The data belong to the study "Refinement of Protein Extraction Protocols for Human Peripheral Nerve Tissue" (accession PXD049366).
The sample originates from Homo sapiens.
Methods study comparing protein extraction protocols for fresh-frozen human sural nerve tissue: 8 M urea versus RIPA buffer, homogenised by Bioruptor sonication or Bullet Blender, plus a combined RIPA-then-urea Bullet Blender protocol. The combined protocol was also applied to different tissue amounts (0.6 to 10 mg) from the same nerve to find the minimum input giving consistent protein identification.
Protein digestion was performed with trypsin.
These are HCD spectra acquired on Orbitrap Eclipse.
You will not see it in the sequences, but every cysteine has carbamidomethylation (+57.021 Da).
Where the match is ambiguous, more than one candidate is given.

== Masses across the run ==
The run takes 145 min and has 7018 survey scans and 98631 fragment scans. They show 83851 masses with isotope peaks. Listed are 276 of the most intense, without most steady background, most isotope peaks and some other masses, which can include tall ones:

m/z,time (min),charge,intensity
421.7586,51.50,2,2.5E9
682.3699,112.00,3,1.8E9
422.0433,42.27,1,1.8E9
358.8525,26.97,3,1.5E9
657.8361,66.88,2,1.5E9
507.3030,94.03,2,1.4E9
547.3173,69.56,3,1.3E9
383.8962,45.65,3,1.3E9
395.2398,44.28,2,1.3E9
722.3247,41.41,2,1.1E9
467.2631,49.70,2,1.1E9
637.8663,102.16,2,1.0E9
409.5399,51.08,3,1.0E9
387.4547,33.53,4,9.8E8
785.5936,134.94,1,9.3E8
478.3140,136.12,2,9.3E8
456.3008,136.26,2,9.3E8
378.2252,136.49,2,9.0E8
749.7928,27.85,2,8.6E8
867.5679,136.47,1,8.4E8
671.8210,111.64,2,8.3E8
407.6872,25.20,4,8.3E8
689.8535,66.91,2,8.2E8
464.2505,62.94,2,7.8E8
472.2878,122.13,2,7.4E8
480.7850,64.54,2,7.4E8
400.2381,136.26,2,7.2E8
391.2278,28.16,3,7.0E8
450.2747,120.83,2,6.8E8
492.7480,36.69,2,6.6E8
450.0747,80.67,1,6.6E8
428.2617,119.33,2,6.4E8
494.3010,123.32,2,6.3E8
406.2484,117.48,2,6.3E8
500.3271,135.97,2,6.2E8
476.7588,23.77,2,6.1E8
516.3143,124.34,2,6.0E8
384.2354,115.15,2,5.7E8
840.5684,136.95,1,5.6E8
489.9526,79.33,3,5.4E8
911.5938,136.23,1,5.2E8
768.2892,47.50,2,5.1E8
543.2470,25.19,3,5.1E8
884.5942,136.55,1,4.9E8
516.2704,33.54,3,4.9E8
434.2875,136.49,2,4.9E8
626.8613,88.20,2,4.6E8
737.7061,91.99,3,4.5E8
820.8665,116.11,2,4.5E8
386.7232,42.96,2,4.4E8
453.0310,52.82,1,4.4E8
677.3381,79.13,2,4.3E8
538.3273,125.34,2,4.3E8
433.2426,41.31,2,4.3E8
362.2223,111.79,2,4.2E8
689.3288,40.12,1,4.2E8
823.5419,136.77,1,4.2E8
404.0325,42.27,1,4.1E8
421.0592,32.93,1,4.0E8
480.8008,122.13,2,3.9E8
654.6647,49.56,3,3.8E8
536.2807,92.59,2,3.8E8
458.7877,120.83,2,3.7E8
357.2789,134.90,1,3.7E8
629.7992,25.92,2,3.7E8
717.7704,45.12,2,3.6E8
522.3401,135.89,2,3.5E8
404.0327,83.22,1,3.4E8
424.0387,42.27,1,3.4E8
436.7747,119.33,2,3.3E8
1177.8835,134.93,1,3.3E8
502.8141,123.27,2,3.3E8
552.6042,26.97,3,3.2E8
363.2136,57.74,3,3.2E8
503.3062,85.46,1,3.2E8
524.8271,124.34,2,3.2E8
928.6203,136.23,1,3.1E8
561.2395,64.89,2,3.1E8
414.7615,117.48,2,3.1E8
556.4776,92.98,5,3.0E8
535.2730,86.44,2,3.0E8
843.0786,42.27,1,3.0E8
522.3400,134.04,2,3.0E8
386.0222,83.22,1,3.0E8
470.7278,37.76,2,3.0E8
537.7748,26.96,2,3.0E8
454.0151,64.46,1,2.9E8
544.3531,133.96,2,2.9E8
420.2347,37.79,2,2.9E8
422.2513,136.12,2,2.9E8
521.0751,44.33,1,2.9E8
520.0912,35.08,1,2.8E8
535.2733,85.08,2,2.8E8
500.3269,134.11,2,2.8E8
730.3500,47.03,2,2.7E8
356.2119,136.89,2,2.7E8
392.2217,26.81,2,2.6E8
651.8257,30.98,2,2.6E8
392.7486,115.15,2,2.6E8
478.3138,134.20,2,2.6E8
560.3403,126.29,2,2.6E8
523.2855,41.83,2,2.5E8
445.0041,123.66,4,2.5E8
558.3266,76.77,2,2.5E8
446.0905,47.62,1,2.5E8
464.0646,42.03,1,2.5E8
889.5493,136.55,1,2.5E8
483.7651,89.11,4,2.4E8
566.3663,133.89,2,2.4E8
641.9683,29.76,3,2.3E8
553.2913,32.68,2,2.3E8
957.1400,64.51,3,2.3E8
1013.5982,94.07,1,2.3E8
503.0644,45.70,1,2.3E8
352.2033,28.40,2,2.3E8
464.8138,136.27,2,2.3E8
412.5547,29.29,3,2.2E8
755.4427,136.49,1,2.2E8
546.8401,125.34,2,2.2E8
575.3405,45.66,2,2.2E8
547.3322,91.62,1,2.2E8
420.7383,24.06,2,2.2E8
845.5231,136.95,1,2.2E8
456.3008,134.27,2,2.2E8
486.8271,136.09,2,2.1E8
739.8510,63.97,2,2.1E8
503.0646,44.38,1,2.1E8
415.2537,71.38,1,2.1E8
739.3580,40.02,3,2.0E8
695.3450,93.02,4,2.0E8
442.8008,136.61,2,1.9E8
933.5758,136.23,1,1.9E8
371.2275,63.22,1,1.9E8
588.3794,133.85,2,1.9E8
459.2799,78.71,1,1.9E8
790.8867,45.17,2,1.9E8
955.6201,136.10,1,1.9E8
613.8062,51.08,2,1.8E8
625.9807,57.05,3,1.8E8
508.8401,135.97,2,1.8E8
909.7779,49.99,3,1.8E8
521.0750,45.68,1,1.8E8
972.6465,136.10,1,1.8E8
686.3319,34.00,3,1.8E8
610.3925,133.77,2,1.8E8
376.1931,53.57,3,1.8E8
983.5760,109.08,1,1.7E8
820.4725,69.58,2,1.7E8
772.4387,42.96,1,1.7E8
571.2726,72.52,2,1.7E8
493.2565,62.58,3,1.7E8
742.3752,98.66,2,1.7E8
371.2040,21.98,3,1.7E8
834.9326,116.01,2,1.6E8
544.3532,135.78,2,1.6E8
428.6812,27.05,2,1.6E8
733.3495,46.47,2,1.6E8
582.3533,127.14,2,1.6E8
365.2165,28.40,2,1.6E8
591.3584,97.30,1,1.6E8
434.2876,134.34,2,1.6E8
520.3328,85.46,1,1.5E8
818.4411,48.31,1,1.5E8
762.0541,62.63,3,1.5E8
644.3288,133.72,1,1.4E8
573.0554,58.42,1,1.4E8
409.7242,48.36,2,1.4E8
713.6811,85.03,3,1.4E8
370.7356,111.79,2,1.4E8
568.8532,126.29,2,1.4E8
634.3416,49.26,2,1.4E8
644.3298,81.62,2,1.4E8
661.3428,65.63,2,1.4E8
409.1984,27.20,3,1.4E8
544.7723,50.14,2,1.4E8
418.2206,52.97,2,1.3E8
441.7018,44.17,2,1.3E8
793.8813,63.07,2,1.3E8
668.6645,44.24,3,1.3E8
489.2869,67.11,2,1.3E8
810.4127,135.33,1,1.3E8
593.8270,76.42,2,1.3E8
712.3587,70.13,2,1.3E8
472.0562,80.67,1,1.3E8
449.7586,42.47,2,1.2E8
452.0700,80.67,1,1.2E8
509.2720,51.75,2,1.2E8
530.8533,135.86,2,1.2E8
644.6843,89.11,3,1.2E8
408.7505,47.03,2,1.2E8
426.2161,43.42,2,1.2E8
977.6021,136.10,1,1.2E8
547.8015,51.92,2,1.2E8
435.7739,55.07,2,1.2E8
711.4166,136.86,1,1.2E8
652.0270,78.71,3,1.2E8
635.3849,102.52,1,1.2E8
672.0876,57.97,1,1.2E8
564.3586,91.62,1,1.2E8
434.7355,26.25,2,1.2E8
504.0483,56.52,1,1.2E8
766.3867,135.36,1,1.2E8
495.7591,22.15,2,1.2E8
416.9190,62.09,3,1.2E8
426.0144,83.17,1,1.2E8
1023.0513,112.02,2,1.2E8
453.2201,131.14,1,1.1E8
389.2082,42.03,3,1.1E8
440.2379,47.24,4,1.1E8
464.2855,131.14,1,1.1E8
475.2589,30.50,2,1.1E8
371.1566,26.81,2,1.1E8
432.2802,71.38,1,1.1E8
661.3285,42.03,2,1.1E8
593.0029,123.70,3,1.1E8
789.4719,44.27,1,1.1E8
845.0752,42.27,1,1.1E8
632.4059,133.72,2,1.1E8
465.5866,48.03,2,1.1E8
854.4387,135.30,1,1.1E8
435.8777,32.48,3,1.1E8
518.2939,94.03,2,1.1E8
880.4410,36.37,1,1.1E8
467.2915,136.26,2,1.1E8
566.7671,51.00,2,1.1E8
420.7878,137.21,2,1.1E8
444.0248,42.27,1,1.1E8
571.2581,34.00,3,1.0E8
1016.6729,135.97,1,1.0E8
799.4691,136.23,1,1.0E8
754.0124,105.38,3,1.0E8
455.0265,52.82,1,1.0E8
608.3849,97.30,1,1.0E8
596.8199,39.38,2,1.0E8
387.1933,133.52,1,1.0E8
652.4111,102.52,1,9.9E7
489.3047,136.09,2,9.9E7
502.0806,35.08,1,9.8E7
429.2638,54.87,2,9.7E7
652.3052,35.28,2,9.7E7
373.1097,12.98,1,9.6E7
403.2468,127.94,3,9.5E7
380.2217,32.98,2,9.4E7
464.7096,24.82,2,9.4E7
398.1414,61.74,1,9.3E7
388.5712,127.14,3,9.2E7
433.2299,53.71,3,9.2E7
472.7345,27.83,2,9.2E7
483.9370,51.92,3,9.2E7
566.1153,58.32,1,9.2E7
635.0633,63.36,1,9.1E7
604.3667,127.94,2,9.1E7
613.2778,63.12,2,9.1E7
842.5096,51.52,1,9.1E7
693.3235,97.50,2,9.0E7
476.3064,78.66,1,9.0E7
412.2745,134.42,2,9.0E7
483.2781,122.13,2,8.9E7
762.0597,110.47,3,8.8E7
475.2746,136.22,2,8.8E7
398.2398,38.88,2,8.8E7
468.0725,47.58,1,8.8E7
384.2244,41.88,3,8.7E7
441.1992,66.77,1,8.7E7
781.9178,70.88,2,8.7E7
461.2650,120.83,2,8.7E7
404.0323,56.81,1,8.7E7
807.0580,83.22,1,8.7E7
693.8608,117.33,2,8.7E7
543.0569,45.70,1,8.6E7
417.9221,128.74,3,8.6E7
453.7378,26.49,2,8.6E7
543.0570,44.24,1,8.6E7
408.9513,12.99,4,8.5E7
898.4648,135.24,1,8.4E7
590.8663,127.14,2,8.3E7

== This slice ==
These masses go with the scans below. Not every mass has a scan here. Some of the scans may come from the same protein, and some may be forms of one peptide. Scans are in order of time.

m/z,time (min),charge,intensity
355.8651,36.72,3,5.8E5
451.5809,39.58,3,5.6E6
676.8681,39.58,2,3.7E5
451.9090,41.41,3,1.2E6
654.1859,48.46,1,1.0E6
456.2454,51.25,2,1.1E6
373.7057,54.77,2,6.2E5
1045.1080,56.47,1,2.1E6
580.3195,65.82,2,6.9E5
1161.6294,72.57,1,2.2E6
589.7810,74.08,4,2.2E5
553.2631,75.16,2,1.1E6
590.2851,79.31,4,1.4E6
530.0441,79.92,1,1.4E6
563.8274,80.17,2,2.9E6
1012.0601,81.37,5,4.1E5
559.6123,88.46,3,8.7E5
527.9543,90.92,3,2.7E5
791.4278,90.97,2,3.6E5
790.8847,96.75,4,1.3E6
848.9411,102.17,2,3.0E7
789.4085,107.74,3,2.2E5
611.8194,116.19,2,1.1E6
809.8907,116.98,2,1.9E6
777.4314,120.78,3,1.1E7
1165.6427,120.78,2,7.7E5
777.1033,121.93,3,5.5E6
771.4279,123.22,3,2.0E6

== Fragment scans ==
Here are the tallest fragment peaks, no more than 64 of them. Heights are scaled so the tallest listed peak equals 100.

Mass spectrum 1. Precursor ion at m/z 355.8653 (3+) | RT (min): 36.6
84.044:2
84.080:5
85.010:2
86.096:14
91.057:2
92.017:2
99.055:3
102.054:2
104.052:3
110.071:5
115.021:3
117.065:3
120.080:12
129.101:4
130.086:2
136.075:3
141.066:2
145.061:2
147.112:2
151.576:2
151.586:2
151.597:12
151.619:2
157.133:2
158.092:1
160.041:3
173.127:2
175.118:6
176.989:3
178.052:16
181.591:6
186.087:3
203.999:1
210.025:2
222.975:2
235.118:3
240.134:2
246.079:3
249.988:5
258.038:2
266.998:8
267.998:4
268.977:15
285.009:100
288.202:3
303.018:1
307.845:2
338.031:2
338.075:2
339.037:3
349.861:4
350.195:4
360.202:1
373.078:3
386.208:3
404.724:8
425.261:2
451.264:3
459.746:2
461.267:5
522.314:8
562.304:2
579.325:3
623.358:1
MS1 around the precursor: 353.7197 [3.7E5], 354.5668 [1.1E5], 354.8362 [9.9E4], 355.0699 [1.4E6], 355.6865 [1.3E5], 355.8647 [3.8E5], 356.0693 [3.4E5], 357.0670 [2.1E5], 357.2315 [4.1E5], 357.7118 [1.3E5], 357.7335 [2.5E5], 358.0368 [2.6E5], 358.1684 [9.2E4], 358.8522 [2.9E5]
Labelled peaks:
y1+ +R 175.118
y2+ +L 288.202
y3+ +H 425.261
y4+ +P 522.314
y5+ +T 623.358
y7++ +AN 404.724
y8++ +L 461.267
y8+++ 307.845
b2+ +GS 145.061
y1-NH3+ 158.092
y6-H2O++ 360.202
b3-H2O+ 240.134
a2+ 117.065
p-H2O+++ 349.861
immonium L/I 86.096
immonium H 110.071
p-H2O+++ iso1 350.195
Plausible peptides:
- GSLANTPHLR: 99%

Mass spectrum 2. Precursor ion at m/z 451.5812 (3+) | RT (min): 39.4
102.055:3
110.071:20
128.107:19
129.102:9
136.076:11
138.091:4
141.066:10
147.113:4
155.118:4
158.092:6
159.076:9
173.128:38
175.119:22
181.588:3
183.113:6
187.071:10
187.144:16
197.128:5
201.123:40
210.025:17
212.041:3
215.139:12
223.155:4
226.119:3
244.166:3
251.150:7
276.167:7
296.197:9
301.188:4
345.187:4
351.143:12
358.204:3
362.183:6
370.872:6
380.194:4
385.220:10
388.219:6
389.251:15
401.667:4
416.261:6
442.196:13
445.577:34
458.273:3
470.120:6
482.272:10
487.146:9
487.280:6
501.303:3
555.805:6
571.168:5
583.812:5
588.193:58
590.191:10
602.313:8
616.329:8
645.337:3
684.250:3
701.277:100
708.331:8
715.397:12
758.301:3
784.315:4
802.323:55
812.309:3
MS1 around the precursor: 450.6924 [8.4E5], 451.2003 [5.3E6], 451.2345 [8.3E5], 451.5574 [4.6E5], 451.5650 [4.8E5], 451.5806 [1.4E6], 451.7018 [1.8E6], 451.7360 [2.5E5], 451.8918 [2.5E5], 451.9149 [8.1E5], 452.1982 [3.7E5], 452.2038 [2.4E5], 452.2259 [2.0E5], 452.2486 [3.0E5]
Labelled peaks:
y1+ +R 175.119
y2+ +T 276.167
y3+ +L 389.251
y8++ 487.280
y9++ +H 555.805
y9+++ 370.872
b3+ +ELH 380.194
y1-NH3+ 158.092
b3-H2O+ 362.183
a1+ 102.055
a2+ 215.139
p-H2O+++ 445.577
immonium H 110.071
Plausible peptides:
- ELHLDNNKLTR: 99%
Apparently also in the isolation window: RVEPYGENFNK (3+), giving y1+ 147.113, b3+ 385.220, b4+ 482.272, b5+ 645.337, y6+ 708.331

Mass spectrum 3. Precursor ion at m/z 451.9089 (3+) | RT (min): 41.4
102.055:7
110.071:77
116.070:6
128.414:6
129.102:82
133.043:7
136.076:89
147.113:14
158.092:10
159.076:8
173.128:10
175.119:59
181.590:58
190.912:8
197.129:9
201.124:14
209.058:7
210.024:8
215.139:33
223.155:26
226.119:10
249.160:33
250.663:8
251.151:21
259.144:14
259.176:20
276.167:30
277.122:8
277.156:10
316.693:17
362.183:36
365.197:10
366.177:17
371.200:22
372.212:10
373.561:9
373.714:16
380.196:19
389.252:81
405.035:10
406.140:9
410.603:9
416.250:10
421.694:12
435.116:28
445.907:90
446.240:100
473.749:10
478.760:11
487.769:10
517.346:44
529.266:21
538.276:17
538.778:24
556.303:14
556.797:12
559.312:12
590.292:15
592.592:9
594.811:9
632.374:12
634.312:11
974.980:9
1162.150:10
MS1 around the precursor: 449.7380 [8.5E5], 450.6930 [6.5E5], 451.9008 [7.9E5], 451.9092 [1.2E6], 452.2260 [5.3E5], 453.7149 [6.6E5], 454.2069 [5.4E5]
Compared with scan 2, this peptide measures about 0.98 Da heavier. The peaks in common include that scan's b3+, y1+, y2+ and y3+. Moved by the same mass, divided by the ion's charge: scan 2's y8++ to 487.769, y9++ to 556.303, y9+++ to 371.200.
Labelled peaks:
y1+ +R 175.119
y2+ +T 276.167
y3+ +L 389.252
y4+ +K 517.346
y4++ 259.176
y5+ +N(+0.98) 632.374
y5++ 316.693
y6++ +N 373.714
y8++ +LD 487.769
y9++ +H 556.303
y9+++ 371.200
b3+ +ELH 380.196
y1-NH3+ 158.092
y2-NH3+ 259.144
y4-NH3++ 250.663
y6-NH3++ 365.197
y8-H2O++ 478.760
b3-H2O+ 362.183
a1+ 102.055
a2+ 215.139
p-H2O+++ 445.907
p-NH3+++ 446.240
int. LH-CO 223.155
int. LH 251.151
int. HLD 366.177
immonium H 110.071
Plausible peptides:
- ELHLDNN(+0.98)KLTR: 99%

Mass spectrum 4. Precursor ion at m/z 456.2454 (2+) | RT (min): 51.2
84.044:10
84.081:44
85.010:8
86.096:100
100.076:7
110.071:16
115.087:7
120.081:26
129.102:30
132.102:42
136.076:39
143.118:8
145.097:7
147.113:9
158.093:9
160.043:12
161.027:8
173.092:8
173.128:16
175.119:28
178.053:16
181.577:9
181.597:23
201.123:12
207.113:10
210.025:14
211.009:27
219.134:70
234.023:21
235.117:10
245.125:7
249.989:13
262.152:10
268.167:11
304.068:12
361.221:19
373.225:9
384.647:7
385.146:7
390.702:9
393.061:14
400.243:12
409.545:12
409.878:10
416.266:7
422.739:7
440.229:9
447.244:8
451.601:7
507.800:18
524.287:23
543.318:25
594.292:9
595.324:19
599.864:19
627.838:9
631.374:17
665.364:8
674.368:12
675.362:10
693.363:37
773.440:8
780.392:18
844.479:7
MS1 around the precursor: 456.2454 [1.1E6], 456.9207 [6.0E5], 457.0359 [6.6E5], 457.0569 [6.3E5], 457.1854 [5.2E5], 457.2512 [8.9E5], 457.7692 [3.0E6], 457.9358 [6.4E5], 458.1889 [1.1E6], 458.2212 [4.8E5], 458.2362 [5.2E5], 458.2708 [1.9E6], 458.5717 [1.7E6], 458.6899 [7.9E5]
Labelled peaks:
y1+ +L 132.102
y2+ +S 219.134
b6+ 594.292
b7+ +V 693.363
b8+ +S 780.392
b8++ 390.702
y2-H2O+ 201.123
b7-H2O+ 675.362
a7+ 665.364
p-H2O++ 447.244
immonium K-NH3 84.081
immonium L/I 86.096
immonium Y 136.076
Plausible peptides:
- KASYSGVSL: 25%

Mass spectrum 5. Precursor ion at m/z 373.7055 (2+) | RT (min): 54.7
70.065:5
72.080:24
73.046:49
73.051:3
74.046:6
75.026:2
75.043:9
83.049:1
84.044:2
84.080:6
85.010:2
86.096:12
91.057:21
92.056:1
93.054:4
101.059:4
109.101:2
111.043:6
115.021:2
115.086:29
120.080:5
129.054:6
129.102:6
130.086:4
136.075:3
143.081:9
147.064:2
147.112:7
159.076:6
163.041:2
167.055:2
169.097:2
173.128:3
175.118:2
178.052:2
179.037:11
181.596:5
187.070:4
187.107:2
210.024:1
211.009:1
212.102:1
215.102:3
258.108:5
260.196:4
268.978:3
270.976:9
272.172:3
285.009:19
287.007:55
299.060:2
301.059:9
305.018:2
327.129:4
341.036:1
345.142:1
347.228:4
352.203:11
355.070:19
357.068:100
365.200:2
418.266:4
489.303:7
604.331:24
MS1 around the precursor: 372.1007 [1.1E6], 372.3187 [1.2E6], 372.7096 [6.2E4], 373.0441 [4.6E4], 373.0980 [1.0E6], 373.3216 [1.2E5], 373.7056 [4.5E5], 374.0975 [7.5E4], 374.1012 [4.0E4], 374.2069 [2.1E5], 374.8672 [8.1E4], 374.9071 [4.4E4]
Labelled peaks:
y1+ +K 147.112
y2+ +L 260.196
y3+ +S 347.228
y4+ +A 418.266
y5+ +A 489.303
y6+ +D 604.331
b1+ +(+43.01)-V 143.081
b2+ +D 258.108
y1-H2O+ 129.102
y1-NH3+ 130.086
a1+ 115.086
int. DAAS 345.142
immonium V 72.080
immonium K-NH3 84.080
immonium L/I 86.096
Plausible peptides:
- (+43.01)-VDAASLK: 70%

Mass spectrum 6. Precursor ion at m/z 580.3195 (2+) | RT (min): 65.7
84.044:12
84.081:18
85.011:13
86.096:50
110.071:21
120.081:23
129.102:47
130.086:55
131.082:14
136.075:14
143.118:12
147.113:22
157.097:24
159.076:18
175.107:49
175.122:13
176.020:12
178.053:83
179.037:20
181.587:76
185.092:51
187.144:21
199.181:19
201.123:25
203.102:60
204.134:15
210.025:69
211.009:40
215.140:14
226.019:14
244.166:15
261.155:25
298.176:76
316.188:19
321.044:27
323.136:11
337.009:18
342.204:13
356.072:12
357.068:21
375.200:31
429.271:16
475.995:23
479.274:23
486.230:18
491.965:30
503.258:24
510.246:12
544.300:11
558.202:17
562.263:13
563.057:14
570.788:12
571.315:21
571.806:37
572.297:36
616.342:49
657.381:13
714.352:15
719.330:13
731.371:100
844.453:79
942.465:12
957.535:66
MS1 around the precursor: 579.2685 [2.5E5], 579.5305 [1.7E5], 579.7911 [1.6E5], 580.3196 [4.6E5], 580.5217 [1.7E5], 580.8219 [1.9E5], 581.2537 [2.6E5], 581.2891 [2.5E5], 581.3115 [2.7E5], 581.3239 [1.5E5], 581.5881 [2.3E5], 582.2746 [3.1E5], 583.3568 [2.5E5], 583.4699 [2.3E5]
Labelled peaks:
y1+ +K 147.113
y2+ +N 261.155
y3+ +N 375.200
y4+ +Q 503.258
y5+ +L 616.342
y6+ +D 731.371
y7+ +L 844.453
y8+ +L 957.535
y8++ 479.274
b2+ +TT 203.102
b3+ +L 316.188
b4+ +L 429.271
b5+ +D 544.300
b6+ +L 657.381
y1-H2O+ 129.102
y1-NH3+ 130.086
y4-NH3+ 486.230
y6-NH3+ 714.352
b2-H2O+ 185.092
b3-H2O+ 298.176
a2+ 175.107
p-H2O++ 571.315
p-NH3++ 571.806
int. TL-CO 187.144
int. TL 215.140
int. LLD 342.204
immonium Q-NH3 84.044
immonium K-NH3 84.081
immonium L/I 86.096
Plausible peptides:
- TTLLDLQNNK: 99%

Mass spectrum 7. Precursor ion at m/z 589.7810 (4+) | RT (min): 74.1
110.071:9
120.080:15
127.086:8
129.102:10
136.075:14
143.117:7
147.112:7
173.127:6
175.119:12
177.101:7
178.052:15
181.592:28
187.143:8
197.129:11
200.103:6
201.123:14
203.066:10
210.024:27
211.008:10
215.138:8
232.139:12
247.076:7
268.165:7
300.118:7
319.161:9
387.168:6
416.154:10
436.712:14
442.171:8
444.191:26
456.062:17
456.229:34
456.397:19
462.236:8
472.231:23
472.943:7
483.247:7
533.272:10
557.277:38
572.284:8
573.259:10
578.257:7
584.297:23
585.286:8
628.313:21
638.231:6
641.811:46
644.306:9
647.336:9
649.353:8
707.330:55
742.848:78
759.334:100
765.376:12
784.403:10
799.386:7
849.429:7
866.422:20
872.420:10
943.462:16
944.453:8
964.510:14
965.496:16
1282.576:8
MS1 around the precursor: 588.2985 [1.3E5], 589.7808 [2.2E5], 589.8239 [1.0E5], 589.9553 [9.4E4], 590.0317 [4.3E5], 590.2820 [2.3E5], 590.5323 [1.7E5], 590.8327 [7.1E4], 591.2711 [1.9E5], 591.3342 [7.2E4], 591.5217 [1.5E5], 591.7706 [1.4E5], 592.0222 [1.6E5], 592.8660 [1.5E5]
Labelled peaks:
y1+ +R 175.119
y2+ +G 232.139
y4+ +SH 456.229
y5+ +T 557.277
y6+ +A 628.313
y7+ +H 765.376
y8+ +T 866.422
y9+ +V 965.496
y9++ 483.247
y11++ +TT 584.297
y12++ +D 641.811
y13++ +M 707.330
y14++ +A 742.848
y15++ +I 799.386
y15+++ 533.272
b8+ 759.334
b9+ +I 872.420
b10+ +A 943.462
b4-H2O+ 387.168
b5-H2O+ 444.191
b7-H2O+ 644.306
p-H2O++++ 585.286
int. LS-CO 173.127
int. LS 201.123
int. MD 247.076
immonium H 110.071
Plausible peptides:
- M(+15.99)ASVGLSD(-18.01)IAMDTTVTHATSHGR: 45%
- M(+15.99)AS(-18.01)VGLSDIAMDTTVTHATSHGR: 25%
- M(+15.99)ASVGLS(-18.01)DIAMDTTVTHATSHGR: 20%
The doubt is over which residue is modified.

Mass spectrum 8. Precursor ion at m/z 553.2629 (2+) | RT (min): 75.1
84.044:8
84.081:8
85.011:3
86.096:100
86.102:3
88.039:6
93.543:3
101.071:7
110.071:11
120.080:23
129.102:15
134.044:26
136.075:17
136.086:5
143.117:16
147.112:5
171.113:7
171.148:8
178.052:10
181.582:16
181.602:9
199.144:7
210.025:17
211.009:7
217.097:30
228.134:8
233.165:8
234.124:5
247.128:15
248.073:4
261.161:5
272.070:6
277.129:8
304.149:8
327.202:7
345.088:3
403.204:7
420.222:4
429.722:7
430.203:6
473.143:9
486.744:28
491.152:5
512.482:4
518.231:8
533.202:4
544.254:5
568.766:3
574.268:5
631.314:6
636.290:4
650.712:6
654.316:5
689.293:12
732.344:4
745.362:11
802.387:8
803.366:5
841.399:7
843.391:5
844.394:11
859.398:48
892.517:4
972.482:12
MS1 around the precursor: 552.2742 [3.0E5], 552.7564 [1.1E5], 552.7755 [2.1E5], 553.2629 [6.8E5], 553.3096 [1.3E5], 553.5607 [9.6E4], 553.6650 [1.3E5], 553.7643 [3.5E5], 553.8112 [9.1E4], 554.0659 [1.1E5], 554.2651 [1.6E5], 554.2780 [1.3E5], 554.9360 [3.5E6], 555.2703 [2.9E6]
Labelled peaks:
y1+ +D 134.044
y2+ +L 247.128
y3+ +G 304.149
b2+ +VV 199.144
b3+ +Q 327.202
b5+ +CS 574.268
b6+ +D 689.293
b8+ +LG 859.398
b9+ +L 972.482
a2+ 171.148
p-H2O++ 544.254
int. QCSD 491.152
immonium Q-NH3 84.044
immonium L/I 86.096
immonium D 88.039
immonium Q 101.071
Plausible peptides:
- VVQCSDLGLD: 99%

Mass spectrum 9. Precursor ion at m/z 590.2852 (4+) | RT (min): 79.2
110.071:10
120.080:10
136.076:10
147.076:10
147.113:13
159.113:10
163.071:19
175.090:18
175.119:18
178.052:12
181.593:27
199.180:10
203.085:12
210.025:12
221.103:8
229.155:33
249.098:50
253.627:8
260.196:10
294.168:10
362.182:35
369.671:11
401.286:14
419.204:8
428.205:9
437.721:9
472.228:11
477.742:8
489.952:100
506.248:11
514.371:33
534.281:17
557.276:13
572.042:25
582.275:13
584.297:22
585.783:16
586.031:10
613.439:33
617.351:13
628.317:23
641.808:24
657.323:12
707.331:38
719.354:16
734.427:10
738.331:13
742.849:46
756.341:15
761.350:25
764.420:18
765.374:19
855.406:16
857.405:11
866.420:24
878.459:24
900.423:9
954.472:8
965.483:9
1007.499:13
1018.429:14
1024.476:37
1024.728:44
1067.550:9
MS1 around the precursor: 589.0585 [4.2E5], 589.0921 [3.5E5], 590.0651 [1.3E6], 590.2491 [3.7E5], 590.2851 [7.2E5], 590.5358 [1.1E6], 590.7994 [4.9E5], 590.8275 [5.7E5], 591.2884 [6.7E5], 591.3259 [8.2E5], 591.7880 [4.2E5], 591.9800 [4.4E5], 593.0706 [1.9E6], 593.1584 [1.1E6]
Labelled peaks:
y1+ +R 175.119
y5+ 557.276
y6+ +A 628.317
y7+ +H 765.374
y8+ +T 866.420
y9+ +V 965.483
y11++ +TT 584.297
y12++ +D 641.808
y12+++ 428.205
y13++ +M 707.331
y14++ +A 742.849
y17++ +SDI 900.423
y19+++ +GL 657.323
y21+++ +SV 719.354
b2+ +MA 203.085
b8+ 761.350
a2+ 175.090
p-H2O++++ 585.783
p-NH3++++ 586.031
immonium H 110.071
Plausible peptides:
- MASVGLSDIAMDTTVTHATSHGR: 99%

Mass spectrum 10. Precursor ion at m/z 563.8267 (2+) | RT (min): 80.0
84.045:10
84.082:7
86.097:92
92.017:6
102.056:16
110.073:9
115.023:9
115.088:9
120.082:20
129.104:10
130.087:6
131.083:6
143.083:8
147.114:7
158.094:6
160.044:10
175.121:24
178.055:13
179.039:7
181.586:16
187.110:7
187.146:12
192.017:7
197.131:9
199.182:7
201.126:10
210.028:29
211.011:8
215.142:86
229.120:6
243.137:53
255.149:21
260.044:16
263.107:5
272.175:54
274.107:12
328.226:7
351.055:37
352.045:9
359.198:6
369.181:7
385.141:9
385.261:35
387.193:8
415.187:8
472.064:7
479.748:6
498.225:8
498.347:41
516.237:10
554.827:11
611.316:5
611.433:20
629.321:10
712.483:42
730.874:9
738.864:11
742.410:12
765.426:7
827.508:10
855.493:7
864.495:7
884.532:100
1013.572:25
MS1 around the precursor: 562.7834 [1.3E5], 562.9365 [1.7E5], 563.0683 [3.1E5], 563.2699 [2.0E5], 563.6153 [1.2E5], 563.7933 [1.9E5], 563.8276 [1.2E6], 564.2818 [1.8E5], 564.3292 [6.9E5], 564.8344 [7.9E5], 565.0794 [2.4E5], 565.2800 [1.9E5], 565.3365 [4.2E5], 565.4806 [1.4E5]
Labelled peaks:
y1+ +R 175.121
y2+ +P 272.175
y3+ +I 385.261
y4+ +I 498.347
y5+ +L 611.433
y6+ +T 712.483
y7+ +D 827.508
y8+ +G 884.532
y9+ +E 1013.572
b2+ +LE 243.137
b4+ +GD 415.187
b5+ +T 516.237
b6+ +L 629.321
b7+ +I 742.410
b8+ +I 855.493
y1-NH3+ 158.094
y2-NH3+ 255.149
b5-H2O+ 498.225
b6-H2O+ 611.316
a2+ 215.142
a4+ 387.193
p-H2O++ 554.827
int. GDT 274.107
int. TLI 328.226
immonium E-H2O 84.045
immonium L/I 86.097
immonium E 102.056
Plausible peptides:
- LEGDTLIIPR: 99%

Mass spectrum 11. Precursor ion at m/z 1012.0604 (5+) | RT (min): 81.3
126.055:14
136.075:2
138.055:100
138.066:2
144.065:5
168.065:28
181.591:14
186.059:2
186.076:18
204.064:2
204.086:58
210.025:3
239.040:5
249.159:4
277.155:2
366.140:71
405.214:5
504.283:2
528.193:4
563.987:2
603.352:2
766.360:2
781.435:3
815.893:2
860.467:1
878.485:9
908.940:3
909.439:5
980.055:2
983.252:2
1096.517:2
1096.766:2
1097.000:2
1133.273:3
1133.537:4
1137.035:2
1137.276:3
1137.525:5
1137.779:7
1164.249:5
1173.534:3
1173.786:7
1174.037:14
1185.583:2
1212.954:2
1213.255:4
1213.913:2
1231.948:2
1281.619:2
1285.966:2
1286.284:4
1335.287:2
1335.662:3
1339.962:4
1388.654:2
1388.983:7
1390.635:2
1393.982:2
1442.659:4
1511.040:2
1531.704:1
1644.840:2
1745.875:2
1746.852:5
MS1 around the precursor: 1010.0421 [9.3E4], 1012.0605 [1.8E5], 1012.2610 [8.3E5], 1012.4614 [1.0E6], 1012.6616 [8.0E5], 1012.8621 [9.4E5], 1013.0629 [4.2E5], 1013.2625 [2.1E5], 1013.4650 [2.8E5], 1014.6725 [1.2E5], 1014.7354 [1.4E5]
Labelled peaks:
y7+ 781.435
y8+ +P 878.485
y10+ +FC 1185.583
y14+ 1531.704
y14++ 766.360
y15++ +V 815.893
y17++ +SV 908.940
b2+ +YI 277.155
b3+ +Q 405.214
b4+ +V 504.283
b5+ +V 603.352
y8-H2O+ 860.467
a2+ 249.159
HexNAc fragment 138.055
HexNAc fragment 144.065
HexNAc-2H2O 168.065
HexNAc-H2O 186.076
HexNAc 204.086
HexHexNAc 366.140
Hex2HexNAc 528.193
Y1+++ 1164.249
Y2+++ 1231.948
Y3+++ 1285.966
Y4+++ 1339.962
Y5+++ 1393.982
Y1++ 1745.875
immonium Y 136.075
y17++ iso1 909.439
Plausible peptides:
- YIQVVYLHNNN(+1768.64)ISVVGSSDFCPPGHNTKK: 90%

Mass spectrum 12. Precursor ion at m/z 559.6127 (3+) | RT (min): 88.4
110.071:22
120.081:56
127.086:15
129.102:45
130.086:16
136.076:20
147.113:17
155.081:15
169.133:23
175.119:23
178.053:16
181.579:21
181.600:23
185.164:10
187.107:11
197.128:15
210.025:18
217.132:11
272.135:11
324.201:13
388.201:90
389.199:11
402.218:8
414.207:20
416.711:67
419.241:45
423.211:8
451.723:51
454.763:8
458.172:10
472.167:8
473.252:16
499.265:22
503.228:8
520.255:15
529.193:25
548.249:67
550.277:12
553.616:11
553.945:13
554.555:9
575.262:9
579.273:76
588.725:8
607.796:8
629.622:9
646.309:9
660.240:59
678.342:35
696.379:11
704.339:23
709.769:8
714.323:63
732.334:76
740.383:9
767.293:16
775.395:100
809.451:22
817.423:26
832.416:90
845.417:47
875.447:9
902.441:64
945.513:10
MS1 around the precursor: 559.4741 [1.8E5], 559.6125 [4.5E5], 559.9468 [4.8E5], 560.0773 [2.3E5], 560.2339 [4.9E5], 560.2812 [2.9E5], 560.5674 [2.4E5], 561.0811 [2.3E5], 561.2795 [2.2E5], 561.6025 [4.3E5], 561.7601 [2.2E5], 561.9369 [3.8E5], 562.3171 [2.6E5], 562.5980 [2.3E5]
Labelled peaks:
y1+ +R 175.119
y3+ +PF 419.241
y4+ +C 579.273
y5+ +V 678.342
y6+ +P 775.395
y6++ 388.201
y7+ +G 832.416
y7++ 416.711
y8++ +L 473.252
b2+ +RD 272.135
b4+ +FE 548.249
b6+ +PS 732.334
b7+ +L 845.417
b7++ 423.211
b8+ +G 902.441
b8++ 451.723
y3-NH3+ 402.218
b6-H2O+ 714.323
b7-H2O++ 414.207
a4+ 520.255
a6+ 704.339
a7+ 817.423
p-H2O+++ 553.616
int. GP-CO 127.086
int. GP 155.081
int. PV-CO 169.133
int. PV 197.128
immonium F 120.081
p-H2O+++ iso1 553.945
Plausible peptides:
- RDFEPSLGPVCPFR: 99%

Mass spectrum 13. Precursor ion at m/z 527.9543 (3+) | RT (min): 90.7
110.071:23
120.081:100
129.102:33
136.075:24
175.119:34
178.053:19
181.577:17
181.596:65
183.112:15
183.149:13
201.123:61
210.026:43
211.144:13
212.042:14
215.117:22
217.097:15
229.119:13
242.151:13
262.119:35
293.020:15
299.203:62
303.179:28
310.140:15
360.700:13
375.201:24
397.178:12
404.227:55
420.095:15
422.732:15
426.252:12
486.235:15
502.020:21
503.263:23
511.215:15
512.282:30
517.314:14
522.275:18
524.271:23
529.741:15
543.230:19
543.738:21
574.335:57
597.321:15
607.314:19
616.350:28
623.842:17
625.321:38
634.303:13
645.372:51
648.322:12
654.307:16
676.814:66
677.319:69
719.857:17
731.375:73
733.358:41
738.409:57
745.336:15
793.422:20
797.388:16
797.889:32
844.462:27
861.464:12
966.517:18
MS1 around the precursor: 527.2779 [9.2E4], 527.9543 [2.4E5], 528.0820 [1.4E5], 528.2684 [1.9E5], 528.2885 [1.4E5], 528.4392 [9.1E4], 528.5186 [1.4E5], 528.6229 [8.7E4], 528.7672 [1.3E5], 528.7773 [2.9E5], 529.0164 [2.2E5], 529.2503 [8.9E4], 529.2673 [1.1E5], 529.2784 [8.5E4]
Against scan 6, the neutral mass is about 422.22 Da heavier. Shared peaks include that scan's y3+, y4+, y5+, y6+ and y7+. Moved by the same mass: scan 6's b2+ to 625.321 (b6+ here), b3+ to 738.409 (b7+ here), b5+ to 966.517 (b9+ here).
Labelled peaks:
y3+ +NNK 375.201
y4+ +Q 503.263
y5+ +L 616.350
y6+ +D 731.375
y7+ +L 844.462
y7++ 422.732
b2+ +LP 211.144
b5+ +PDT 524.271
b6+ +T 625.321
b7+ +L 738.409
b9+ +LD 966.517
y1-H2O+ 129.102
y4-NH3+ 486.235
b6-H2O+ 607.314
a2+ 183.149
p-NH3+++ 522.275
int. PPD 310.140
Plausible peptides:
- LPPDTTLLDLQNNK: 99%

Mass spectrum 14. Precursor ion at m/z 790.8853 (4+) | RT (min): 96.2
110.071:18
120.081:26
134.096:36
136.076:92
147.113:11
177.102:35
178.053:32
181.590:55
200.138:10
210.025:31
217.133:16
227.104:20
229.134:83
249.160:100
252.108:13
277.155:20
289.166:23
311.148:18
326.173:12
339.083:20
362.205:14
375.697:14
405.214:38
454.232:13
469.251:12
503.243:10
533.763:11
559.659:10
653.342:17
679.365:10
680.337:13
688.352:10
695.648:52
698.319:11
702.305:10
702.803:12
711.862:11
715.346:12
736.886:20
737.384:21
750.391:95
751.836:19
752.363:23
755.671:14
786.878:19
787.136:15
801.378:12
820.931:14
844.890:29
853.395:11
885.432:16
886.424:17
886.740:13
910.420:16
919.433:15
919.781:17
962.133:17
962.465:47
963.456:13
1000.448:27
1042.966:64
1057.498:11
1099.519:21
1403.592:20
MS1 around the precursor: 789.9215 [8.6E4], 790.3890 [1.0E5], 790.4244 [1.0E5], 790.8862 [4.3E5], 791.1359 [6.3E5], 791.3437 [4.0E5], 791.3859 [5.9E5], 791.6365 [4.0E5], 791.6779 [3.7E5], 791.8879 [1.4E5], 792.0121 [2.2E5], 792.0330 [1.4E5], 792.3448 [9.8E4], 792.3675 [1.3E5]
Labelled peaks:
y1+ +K 147.113
y3+ +NT 362.205
y6+ +PGH 653.342
y7+ +P 750.391
y7++ 375.697
y8+ +C 910.420
y9+ +F 1057.498
y13+ 1403.592
y13++ 702.305
y14++ +V 751.836
y15++ +V 801.378
y16++ +S 844.890
y23+++ 853.395
y24+++ +V 886.424
y25+++ +V 919.433
y26+++ +Q 962.133
b2+ +YI 277.155
b3+ +Q 405.214
b11++ 680.337
b12++ +I 736.886
b14-H2O++ 820.931
a2+ 249.160
int. HN 252.108
immonium H 110.071
immonium F 120.081
immonium Y 136.076
y13++ iso1 702.803
b12++ iso1 737.384
y26+++ iso1 962.465
Plausible peptides:
- YIQVVYLHN(+0.98)NNISVVGSSDFCPPGHNTK: 40%
- YIQVVYLHNN(+0.98)NISVVGSSDFCPPGHNTK: 30%
- YIQVVYLHNNN(+0.98)ISVVGSSDFCPPGHNTK: 25%
The doubt is over which residue is modified.

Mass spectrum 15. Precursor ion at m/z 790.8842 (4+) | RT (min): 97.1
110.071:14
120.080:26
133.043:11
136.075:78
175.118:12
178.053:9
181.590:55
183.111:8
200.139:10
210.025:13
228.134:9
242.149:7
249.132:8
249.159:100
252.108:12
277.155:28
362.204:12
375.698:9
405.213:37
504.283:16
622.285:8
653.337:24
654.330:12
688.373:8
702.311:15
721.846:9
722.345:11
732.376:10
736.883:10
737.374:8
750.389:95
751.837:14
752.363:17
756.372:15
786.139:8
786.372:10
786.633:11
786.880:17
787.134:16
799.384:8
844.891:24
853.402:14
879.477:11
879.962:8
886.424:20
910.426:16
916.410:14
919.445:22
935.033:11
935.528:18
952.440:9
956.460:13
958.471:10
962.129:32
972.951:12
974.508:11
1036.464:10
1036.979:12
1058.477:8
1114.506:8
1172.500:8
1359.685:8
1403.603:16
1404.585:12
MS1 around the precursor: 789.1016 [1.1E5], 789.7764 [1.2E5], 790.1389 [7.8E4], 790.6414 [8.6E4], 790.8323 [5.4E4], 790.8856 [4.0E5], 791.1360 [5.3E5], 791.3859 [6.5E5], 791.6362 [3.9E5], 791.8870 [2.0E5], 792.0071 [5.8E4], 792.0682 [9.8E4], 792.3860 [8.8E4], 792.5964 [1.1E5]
Labelled peaks:
y3+ +NTK 362.204
y6+ +PGH 653.337
y7+ +P 750.389
y7++ 375.698
y8+ +C 910.426
y10+ +DF 1172.500
y13+ +GSS 1403.603
y13++ 702.311
y14++ +V 751.837
y16++ +SV 844.891
y18++ +NI 958.471
y23+++ 853.402
y24+++ +V 886.424
y25+++ +V 919.445
y26+++ +Q 962.129
y26++++ 721.846
b2+ +YI 277.155
b3+ +Q 405.213
b4+ +V 504.283
b11+ 1359.685
b12++ +I 736.883
b15++ +SVV 879.477
y7-H2O+ 732.376
a2+ 249.159
p-H2O++++ 786.372
p-NH3++++ 786.633
int. QV-CO 200.139
int. QV 228.134
int. IQ 242.149
int. HN 252.108
immonium H 110.071
immonium F 120.080
immonium C(cam) 133.043
immonium Y 136.075
p-NH3++++ iso1 786.880
p-NH3++++ iso2 787.134
Plausible peptides:
- YIQVVYLHNN(+0.98)NISVVGSSDFCPPGHNTK: 40%
- YIQVVYLHN(+0.98)NNISVVGSSDFCPPGHNTK: 40%
- YIQVVYLHNNN(+0.98)ISVVGSSDFCPPGHNTK: 15%
The doubt is over which residue is modified.

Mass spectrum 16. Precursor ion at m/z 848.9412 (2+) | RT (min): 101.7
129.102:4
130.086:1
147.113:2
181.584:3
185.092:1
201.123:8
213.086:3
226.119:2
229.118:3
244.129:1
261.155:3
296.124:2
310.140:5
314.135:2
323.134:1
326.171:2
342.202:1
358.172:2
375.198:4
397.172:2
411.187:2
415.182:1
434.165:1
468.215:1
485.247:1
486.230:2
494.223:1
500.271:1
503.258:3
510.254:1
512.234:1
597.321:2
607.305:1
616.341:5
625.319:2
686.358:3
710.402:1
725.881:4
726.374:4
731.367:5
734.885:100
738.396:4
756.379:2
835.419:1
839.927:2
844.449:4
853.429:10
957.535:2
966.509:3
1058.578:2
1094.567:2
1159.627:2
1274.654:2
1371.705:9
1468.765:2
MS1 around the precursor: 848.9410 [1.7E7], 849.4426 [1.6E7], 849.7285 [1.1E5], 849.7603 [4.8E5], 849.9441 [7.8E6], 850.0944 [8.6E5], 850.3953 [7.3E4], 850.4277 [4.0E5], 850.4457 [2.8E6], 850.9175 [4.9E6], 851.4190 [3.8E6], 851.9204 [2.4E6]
Compared with scan 13, the neutral mass is about 115.03 Da heavier. Shared peaks include scan 13's y3+, y4+, y5+, y6+ and y7+. Shifted by that mass: that scan's b2+ to 326.171 (b3+ here), b7+ to 853.429 (b8+ here).
Labelled peaks:
y1+ +K 147.113
y2+ +N 261.155
y3+ +N 375.198
y4+ +Q 503.258
y5+ +L 616.341
y6+ +D 731.367
y7+ +L 844.449
y8+ +L 957.535
y9+ +T 1058.578
y10+ +T 1159.627
y11+ +D 1274.654
y12+ +P 1371.705
y12++ 686.358
y13+ +P 1468.765
y13++ 734.885
b2+ +DL 229.118
b3+ +P 326.171
b8+ 853.429
b9+ +L 966.509
y1-H2O+ 129.102
y1-NH3+ 130.086
y2-NH3+ 244.129
y3-NH3+ 358.172
y4-H2O+ 485.247
y4-NH3+ 486.230
y13-H2O++ 725.881
y13-NH3++ 726.374
b8-H2O+ 835.419
a2+ 201.123
p-H2O++ 839.927
int. PD-CO 185.092
int. PD 213.086
int. PDT-H2O 296.124
int. PPD 310.140
int. PDT 314.135
int. LLD 342.202
int. PPDT 411.187
int. PDTT 415.182
int. PPDTT 512.234
int. PPDTTL 625.319
Plausible peptides:
- DLPPDTTLLDLQNNK: 99%

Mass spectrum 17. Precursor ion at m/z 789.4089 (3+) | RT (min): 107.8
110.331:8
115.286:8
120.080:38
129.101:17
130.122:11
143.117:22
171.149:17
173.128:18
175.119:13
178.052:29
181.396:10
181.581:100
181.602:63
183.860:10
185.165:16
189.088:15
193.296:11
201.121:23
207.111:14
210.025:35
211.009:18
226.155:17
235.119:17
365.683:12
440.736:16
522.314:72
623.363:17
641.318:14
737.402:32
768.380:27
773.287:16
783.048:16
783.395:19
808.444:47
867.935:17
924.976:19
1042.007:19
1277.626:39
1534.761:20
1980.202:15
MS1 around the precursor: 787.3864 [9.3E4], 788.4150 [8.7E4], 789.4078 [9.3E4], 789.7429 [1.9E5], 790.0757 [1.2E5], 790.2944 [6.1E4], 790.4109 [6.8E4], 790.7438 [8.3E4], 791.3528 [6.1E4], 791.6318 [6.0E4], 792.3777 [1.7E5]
Labelled peaks:
y1+ +R 175.119
y4+ +PHL 522.314
y5+ +T 623.363
y6+ +N 737.402
y7+ +A 808.444
y12+ 1277.626
y15+ +SAV 1534.761
y17++ +SI 867.935
y18++ +N 924.976
y20++ +SF 1042.007
a2+ 143.117
p-H2O+++ 783.395
immonium F 120.080
Plausible peptides:
- LGLSFNSISAVDN(-17.03)GSLANTPHLR: 35%

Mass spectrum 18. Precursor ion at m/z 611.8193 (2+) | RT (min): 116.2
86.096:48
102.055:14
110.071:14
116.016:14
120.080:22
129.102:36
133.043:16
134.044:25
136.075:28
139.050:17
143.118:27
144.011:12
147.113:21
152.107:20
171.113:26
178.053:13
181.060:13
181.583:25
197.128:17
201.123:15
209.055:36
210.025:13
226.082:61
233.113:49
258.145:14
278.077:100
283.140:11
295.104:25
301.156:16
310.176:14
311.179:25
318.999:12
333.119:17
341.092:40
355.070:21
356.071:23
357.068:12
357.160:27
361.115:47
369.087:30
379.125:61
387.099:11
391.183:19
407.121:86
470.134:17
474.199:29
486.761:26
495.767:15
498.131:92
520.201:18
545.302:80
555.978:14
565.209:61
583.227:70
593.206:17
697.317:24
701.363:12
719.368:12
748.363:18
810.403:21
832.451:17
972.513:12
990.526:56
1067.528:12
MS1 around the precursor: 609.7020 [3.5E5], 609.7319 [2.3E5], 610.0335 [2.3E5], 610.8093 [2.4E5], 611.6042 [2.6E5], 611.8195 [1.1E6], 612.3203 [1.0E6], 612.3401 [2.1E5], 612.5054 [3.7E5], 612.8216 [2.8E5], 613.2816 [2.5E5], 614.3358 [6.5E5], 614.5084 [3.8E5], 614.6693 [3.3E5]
Labelled peaks:
y1+ +D 134.044
y2+ +V 233.113
y4+ +SA 391.183
b2+ +LG 171.113
b7+ 719.368
b8+ +I 832.451
b10+ +SA 990.526
b7-H2O+ 701.363
b10-H2O+ 972.513
a2+ 143.118
immonium L/I 86.096
immonium F 120.080
Plausible peptides:
- LGLSFNSISAVD: 85%

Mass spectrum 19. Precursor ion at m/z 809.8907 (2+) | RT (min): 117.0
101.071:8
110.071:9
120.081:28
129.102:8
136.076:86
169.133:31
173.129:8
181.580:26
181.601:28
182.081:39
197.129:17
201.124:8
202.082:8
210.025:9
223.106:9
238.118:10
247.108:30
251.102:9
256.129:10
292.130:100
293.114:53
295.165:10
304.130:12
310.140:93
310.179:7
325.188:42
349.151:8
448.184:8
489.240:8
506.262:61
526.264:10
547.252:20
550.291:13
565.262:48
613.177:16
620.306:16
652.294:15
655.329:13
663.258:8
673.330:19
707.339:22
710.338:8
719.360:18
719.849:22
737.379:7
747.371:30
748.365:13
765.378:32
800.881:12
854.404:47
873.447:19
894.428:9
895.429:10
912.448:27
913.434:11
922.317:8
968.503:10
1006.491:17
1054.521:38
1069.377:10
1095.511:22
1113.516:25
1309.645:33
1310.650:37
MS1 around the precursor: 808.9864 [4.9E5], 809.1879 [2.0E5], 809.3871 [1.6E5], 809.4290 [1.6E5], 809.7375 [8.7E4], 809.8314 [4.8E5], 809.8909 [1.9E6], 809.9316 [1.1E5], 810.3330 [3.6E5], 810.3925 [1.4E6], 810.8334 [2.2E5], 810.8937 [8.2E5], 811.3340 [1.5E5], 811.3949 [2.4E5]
Labelled peaks:
y1+ +Y 182.081
y2+ +Q 310.140
y4+ +PV 506.262
y5+ +N 620.306
y6+ +S 707.339
y7+ +F 854.404
y9+ +SL 1054.521
b6+ 565.262
b7+ +S 652.294
b8+ +L 765.378
b9+ +F 912.448
b11+ +SN 1113.516
b13+ +PV 1309.645
y2-H2O+ 292.130
y2-NH3+ 293.114
y4-NH3+ 489.240
b3-H2O+ 304.130
b5-H2O+ 448.184
b6-H2O+ 547.252
b8-H2O+ 747.371
b11-H2O+ 1095.511
a8+ 737.379
p-H2O++ 800.881
int. PV-CO 169.133
int. SL-CO 173.129
int. PV 197.129
int. SL 201.124
int. SN 202.082
int. SY-CO 223.106
int. SY 251.102
int. PVQ 325.188
int. FSN 349.151
immonium Q 101.071
immonium F 120.081
immonium Y 136.076
b13+ iso1 1310.650
Plausible peptides:
- ASYSGVSLFSNPVQY: 99%

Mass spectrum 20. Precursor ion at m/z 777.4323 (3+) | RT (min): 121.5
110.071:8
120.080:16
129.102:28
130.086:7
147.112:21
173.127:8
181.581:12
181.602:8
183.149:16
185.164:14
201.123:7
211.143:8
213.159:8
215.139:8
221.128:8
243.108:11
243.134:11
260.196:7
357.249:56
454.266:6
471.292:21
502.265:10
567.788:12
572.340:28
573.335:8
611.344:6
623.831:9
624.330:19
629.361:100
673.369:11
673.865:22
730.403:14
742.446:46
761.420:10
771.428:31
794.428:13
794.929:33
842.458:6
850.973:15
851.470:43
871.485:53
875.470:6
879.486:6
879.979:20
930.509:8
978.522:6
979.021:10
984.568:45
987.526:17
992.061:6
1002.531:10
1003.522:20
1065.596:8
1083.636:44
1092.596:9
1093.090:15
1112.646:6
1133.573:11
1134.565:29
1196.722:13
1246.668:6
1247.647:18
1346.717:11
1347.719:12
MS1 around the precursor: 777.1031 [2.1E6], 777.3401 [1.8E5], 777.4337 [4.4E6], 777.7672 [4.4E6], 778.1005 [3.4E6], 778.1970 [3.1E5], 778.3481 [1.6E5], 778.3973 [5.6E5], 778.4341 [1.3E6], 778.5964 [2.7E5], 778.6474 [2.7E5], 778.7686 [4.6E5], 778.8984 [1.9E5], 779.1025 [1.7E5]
Labelled peaks:
y1+ +K 147.112
y2+ +L 260.196
y3+ +P 357.249
y4+ +N 471.292
y5+ +T 572.340
y6+ +G 629.361
y7+ +L 742.446
y8+ +E 871.485
y9+ +I 984.568
y10+ +V 1083.636
y11+ +I 1196.722
b7+ 761.420
b8+ +N 875.470
b9+ +Q 1003.522
b9++ 502.265
b10+ +M 1134.565
b10++ 567.788
b11+ +I 1247.647
b11++ 624.330
b12+ +V 1346.717
b12++ 673.865
b13++ +I 730.403
b14++ +E 794.929
b15++ +L 851.470
b16++ +G 879.979
b17++ +T 930.509
b18++ +N 987.526
b20++ +PL 1092.596
y1-H2O+ 129.102
y1-NH3+ 130.086
y4-NH3+ 454.266
y6-H2O+ 611.344
y20-NH3++ 1093.090
b2-NH3+ 211.143
b15-H2O++ 842.458
b18-H2O++ 978.522
b18-NH3++ 979.021
p-H2O+++ 771.428
int. VT-CO 173.127
int. IV-CO 185.164
int. VT 201.123
int. IV 213.159
int. IE-CO 215.139
int. NQ 243.108
int. IE 243.134
immonium F 120.080
b12+ iso1 1347.719
Plausible peptides:
- KVTFN(+0.98)GLNQMIVIELGTNPLK: 98%

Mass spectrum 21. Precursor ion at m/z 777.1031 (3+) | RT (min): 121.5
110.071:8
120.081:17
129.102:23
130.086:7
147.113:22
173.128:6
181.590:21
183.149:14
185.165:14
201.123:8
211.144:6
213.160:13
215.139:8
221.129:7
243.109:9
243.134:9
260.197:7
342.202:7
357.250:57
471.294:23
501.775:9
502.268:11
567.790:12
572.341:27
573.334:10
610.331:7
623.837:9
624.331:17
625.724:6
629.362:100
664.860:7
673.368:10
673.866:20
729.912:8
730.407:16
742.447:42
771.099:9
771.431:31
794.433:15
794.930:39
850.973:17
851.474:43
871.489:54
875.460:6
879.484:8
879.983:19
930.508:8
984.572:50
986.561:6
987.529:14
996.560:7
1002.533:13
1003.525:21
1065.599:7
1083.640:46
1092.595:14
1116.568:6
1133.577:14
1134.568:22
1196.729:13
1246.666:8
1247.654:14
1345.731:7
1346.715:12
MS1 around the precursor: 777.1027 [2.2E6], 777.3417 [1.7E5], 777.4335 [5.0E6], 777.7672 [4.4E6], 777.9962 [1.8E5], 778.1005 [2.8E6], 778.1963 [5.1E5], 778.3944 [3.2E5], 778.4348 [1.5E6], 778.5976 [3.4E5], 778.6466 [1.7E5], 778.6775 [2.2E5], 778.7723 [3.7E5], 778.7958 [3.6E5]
Relative to scan 20, this peptide measures about 0.99 Da lighter. The peaks in common include that scan's y4+, y5+, y6+, y7+, y8+, y9+, y10+ and y11+. Shifted by that mass, divided by the ion's charge: that scan's b9+ to 1002.533, b9++ to 501.775, b10+ to 1133.577, b11+ to 1246.666, b11++ to 623.837.
Labelled peaks:
y1+ +K 147.113
y2+ +L 260.197
y3+ +P 357.250
y4+ +N 471.294
y5+ +T 572.341
y6+ +G 629.362
y7+ +L 742.447
y8+ +E 871.489
y9+ +I 984.572
y10+ +V 1083.640
y11+ +I 1196.729
b9+ 1002.533
b9++ 501.775
b10+ +M 1133.577
b11+ +I 1246.666
b11++ 623.837
b12+ +V 1345.731
b12++ 673.368
b13++ +I 729.912
b14++ +E 794.433
b15++ +L 850.973
b16++ +G 879.484
y1-H2O+ 129.102
y1-NH3+ 130.086
y20-NH3++ 1092.595
b2-NH3+ 211.144
b12-NH3++ 664.860
p-H2O+++ 771.099
p-NH3+++ 771.431
int. VT-CO 173.128
int. IV-CO 185.165
int. VT 201.123
int. IV 213.160
int. IE-CO 215.139
int. NQ 243.109
int. IE 243.134
int. VIE 342.202
immonium F 120.081
Plausible peptides:
- KVTFNGLNQMIVIELGTNPLK: 99%

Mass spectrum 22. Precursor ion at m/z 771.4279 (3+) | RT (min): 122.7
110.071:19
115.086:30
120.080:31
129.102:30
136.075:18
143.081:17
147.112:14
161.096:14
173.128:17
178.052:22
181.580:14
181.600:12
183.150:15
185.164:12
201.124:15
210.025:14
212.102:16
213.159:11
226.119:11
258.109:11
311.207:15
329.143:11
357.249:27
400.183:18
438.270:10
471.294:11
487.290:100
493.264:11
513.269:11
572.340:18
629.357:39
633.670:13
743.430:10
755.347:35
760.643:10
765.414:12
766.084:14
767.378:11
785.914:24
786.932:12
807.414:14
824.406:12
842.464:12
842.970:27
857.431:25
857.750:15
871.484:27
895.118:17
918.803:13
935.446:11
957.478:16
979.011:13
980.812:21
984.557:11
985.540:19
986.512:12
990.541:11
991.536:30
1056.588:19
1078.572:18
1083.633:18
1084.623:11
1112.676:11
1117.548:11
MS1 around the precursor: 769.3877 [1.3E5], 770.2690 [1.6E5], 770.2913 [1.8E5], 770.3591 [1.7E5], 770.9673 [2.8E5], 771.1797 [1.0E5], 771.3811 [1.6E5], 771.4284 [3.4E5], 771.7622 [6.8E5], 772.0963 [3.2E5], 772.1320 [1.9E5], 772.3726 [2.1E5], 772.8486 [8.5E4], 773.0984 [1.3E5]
Labelled peaks:
y1+ +K 147.112
y3+ +PL 357.249
y4+ +N 471.294
y5+ +T 572.340
y6+ +G 629.357
y8+ +EL 871.484
y9+ +I 984.557
y10+ +V 1083.633
b9++ 493.264
b14++ 785.914
b15++ +L 842.464
y1-H2O+ 129.102
b3-H2O+ 311.207
p-H2O+++ 765.414
immonium F 120.080
Plausible peptides:
- KVTFN(-17.03)GLNQMIVIELGTNPLK: 30%
- KVTFNGLN(-17.03)QMIVIELGTNPLK: 30%
- KVTFNGLNQ(-17.03)MIVIELGTNPLK: 5%
The doubt is over which residue is modified.

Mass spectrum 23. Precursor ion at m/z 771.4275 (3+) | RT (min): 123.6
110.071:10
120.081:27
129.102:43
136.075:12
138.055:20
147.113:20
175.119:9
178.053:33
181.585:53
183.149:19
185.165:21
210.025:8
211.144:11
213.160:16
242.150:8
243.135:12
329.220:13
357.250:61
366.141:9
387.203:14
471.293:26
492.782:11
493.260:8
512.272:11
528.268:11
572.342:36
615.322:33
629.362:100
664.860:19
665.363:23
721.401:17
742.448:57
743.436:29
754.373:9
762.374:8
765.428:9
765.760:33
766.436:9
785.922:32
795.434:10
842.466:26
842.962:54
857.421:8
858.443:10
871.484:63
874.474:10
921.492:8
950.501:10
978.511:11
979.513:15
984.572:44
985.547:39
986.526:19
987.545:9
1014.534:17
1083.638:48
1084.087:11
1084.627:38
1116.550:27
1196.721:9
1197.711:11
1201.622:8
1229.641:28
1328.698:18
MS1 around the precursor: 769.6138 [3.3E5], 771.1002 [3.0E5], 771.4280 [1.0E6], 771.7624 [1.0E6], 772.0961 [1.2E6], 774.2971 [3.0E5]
Labelled peaks:
y1+ +K 147.113
y3+ +PL 357.250
y4+ +N 471.293
y5+ +T 572.342
y6+ +G 629.362
y7+ +L 742.448
y8+ +E 871.484
y9+ +I 984.572
y9++ 492.782
y10+ +V 1083.638
y11+ +I 1196.721
b3+ +KVT 329.220
b8+ 874.474
b9++ +Q(-17.03) 493.260
b10+ +M 1116.550
b11+ +I 1229.641
b11++ 615.322
b12+ +V 1328.698
b12++ 664.860
b13++ +I 721.401
b14++ +E 785.922
b15++ +L 842.466
b17++ +GT 921.492
b18++ +N 978.511
y1-H2O+ 129.102
y20-NH3++ 1084.087
b2-NH3+ 211.144
p-H2O+++ 765.428
p-NH3+++ 765.760
int. IV-CO 185.165
int. IV 213.160
int. IE 243.135
immonium F 120.081
b12++ iso1 665.363
Plausible peptides:
- KVTFNGLNQ(-17.03)MIVIELGTNPLK: 35%
- KVTFNGLN(-17.03)QMIVIELGTNPLK: 20%
- KVTFN(-17.03)GLNQMIVIELGTNPLK: 20%
The doubt is over which residue is modified.

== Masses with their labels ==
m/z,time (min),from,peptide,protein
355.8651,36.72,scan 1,GSLANTPHLR,DCN
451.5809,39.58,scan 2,ELHLDNNKLTR,DCN
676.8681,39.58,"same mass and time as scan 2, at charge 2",ELHLDNNKLTR,DCN
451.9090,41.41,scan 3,ELHLDNN(+0.98)KLTR,DCN
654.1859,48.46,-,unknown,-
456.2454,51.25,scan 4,KASYSGVSL (only a guess),"DCN, if the peptide is right"
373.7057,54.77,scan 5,(+43.01)-VDAASLK (uncertain),"DCN, if the peptide is right"
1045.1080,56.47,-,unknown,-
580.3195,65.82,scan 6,TTLLDLQNNK,DCN
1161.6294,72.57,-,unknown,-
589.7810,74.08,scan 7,M(+15.99)ASVGLSD(-18.01)IAMDTTVTHATSHGR (site uncertain),HSPG2
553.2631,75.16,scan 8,VVQCSDLGLD,DCN
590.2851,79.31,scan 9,MASVGLSDIAMDTTVTHATSHGR,HSPG2
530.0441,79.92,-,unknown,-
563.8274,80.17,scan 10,LEGDTLIIPR,HSPG2
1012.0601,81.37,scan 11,YIQVVYLHNNN(+1768.64)ISVVGSSDFCPPGHNTKK,DCN
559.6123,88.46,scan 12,RDFEPSLGPVCPFR,DCN
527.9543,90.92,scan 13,LPPDTTLLDLQNNK,DCN
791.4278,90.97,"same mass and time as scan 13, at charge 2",LPPDTTLLDLQNNK,DCN
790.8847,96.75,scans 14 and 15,YIQVVYLHNN(+0.98)NISVVGSSDFCPPGHNTK (site uncertain),DCN
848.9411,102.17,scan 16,DLPPDTTLLDLQNNK,DCN
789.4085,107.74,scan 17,LGLSFNSISAVDN(-17.03)GSLANTPHLR (only a guess),"DCN, if the peptide is right"
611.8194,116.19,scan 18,LGLSFNSISAVD,DCN
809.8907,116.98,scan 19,ASYSGVSLFSNPVQY,DCN
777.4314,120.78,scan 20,KVTFN(+0.98)GLNQMIVIELGTNPLK,DCN
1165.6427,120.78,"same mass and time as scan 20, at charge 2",KVTFN(+0.98)GLNQMIVIELGTNPLK,DCN
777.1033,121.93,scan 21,KVTFNGLNQMIVIELGTNPLK,DCN
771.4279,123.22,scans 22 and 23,KVTFNGLNQ(-17.03)MIVIELGTNPLK (only a guess),"DCN, if the peptide is right"

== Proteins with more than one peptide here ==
- Scans 1, 2, 3, 6, 8, 11, 12, 13, 14, 15, 16, 18, 19, 20 and 21: 12 peptides of Decorin (DCN, P07585). These scans cover residues 44-57, 64-73, 78-92, 167-187, 250-261, 263-283 and 293-336 of its 359 residues. Scans 4, 5, 17, 22 and 23 may belong here too.
- Scans 7, 9 and 10: 2 peptides of Basement membrane-specific heparan sulfate proteoglycan core protein (HSPG2, P98160). These scans cover residues 702-724 and 3258-3267 of its 4391 residues.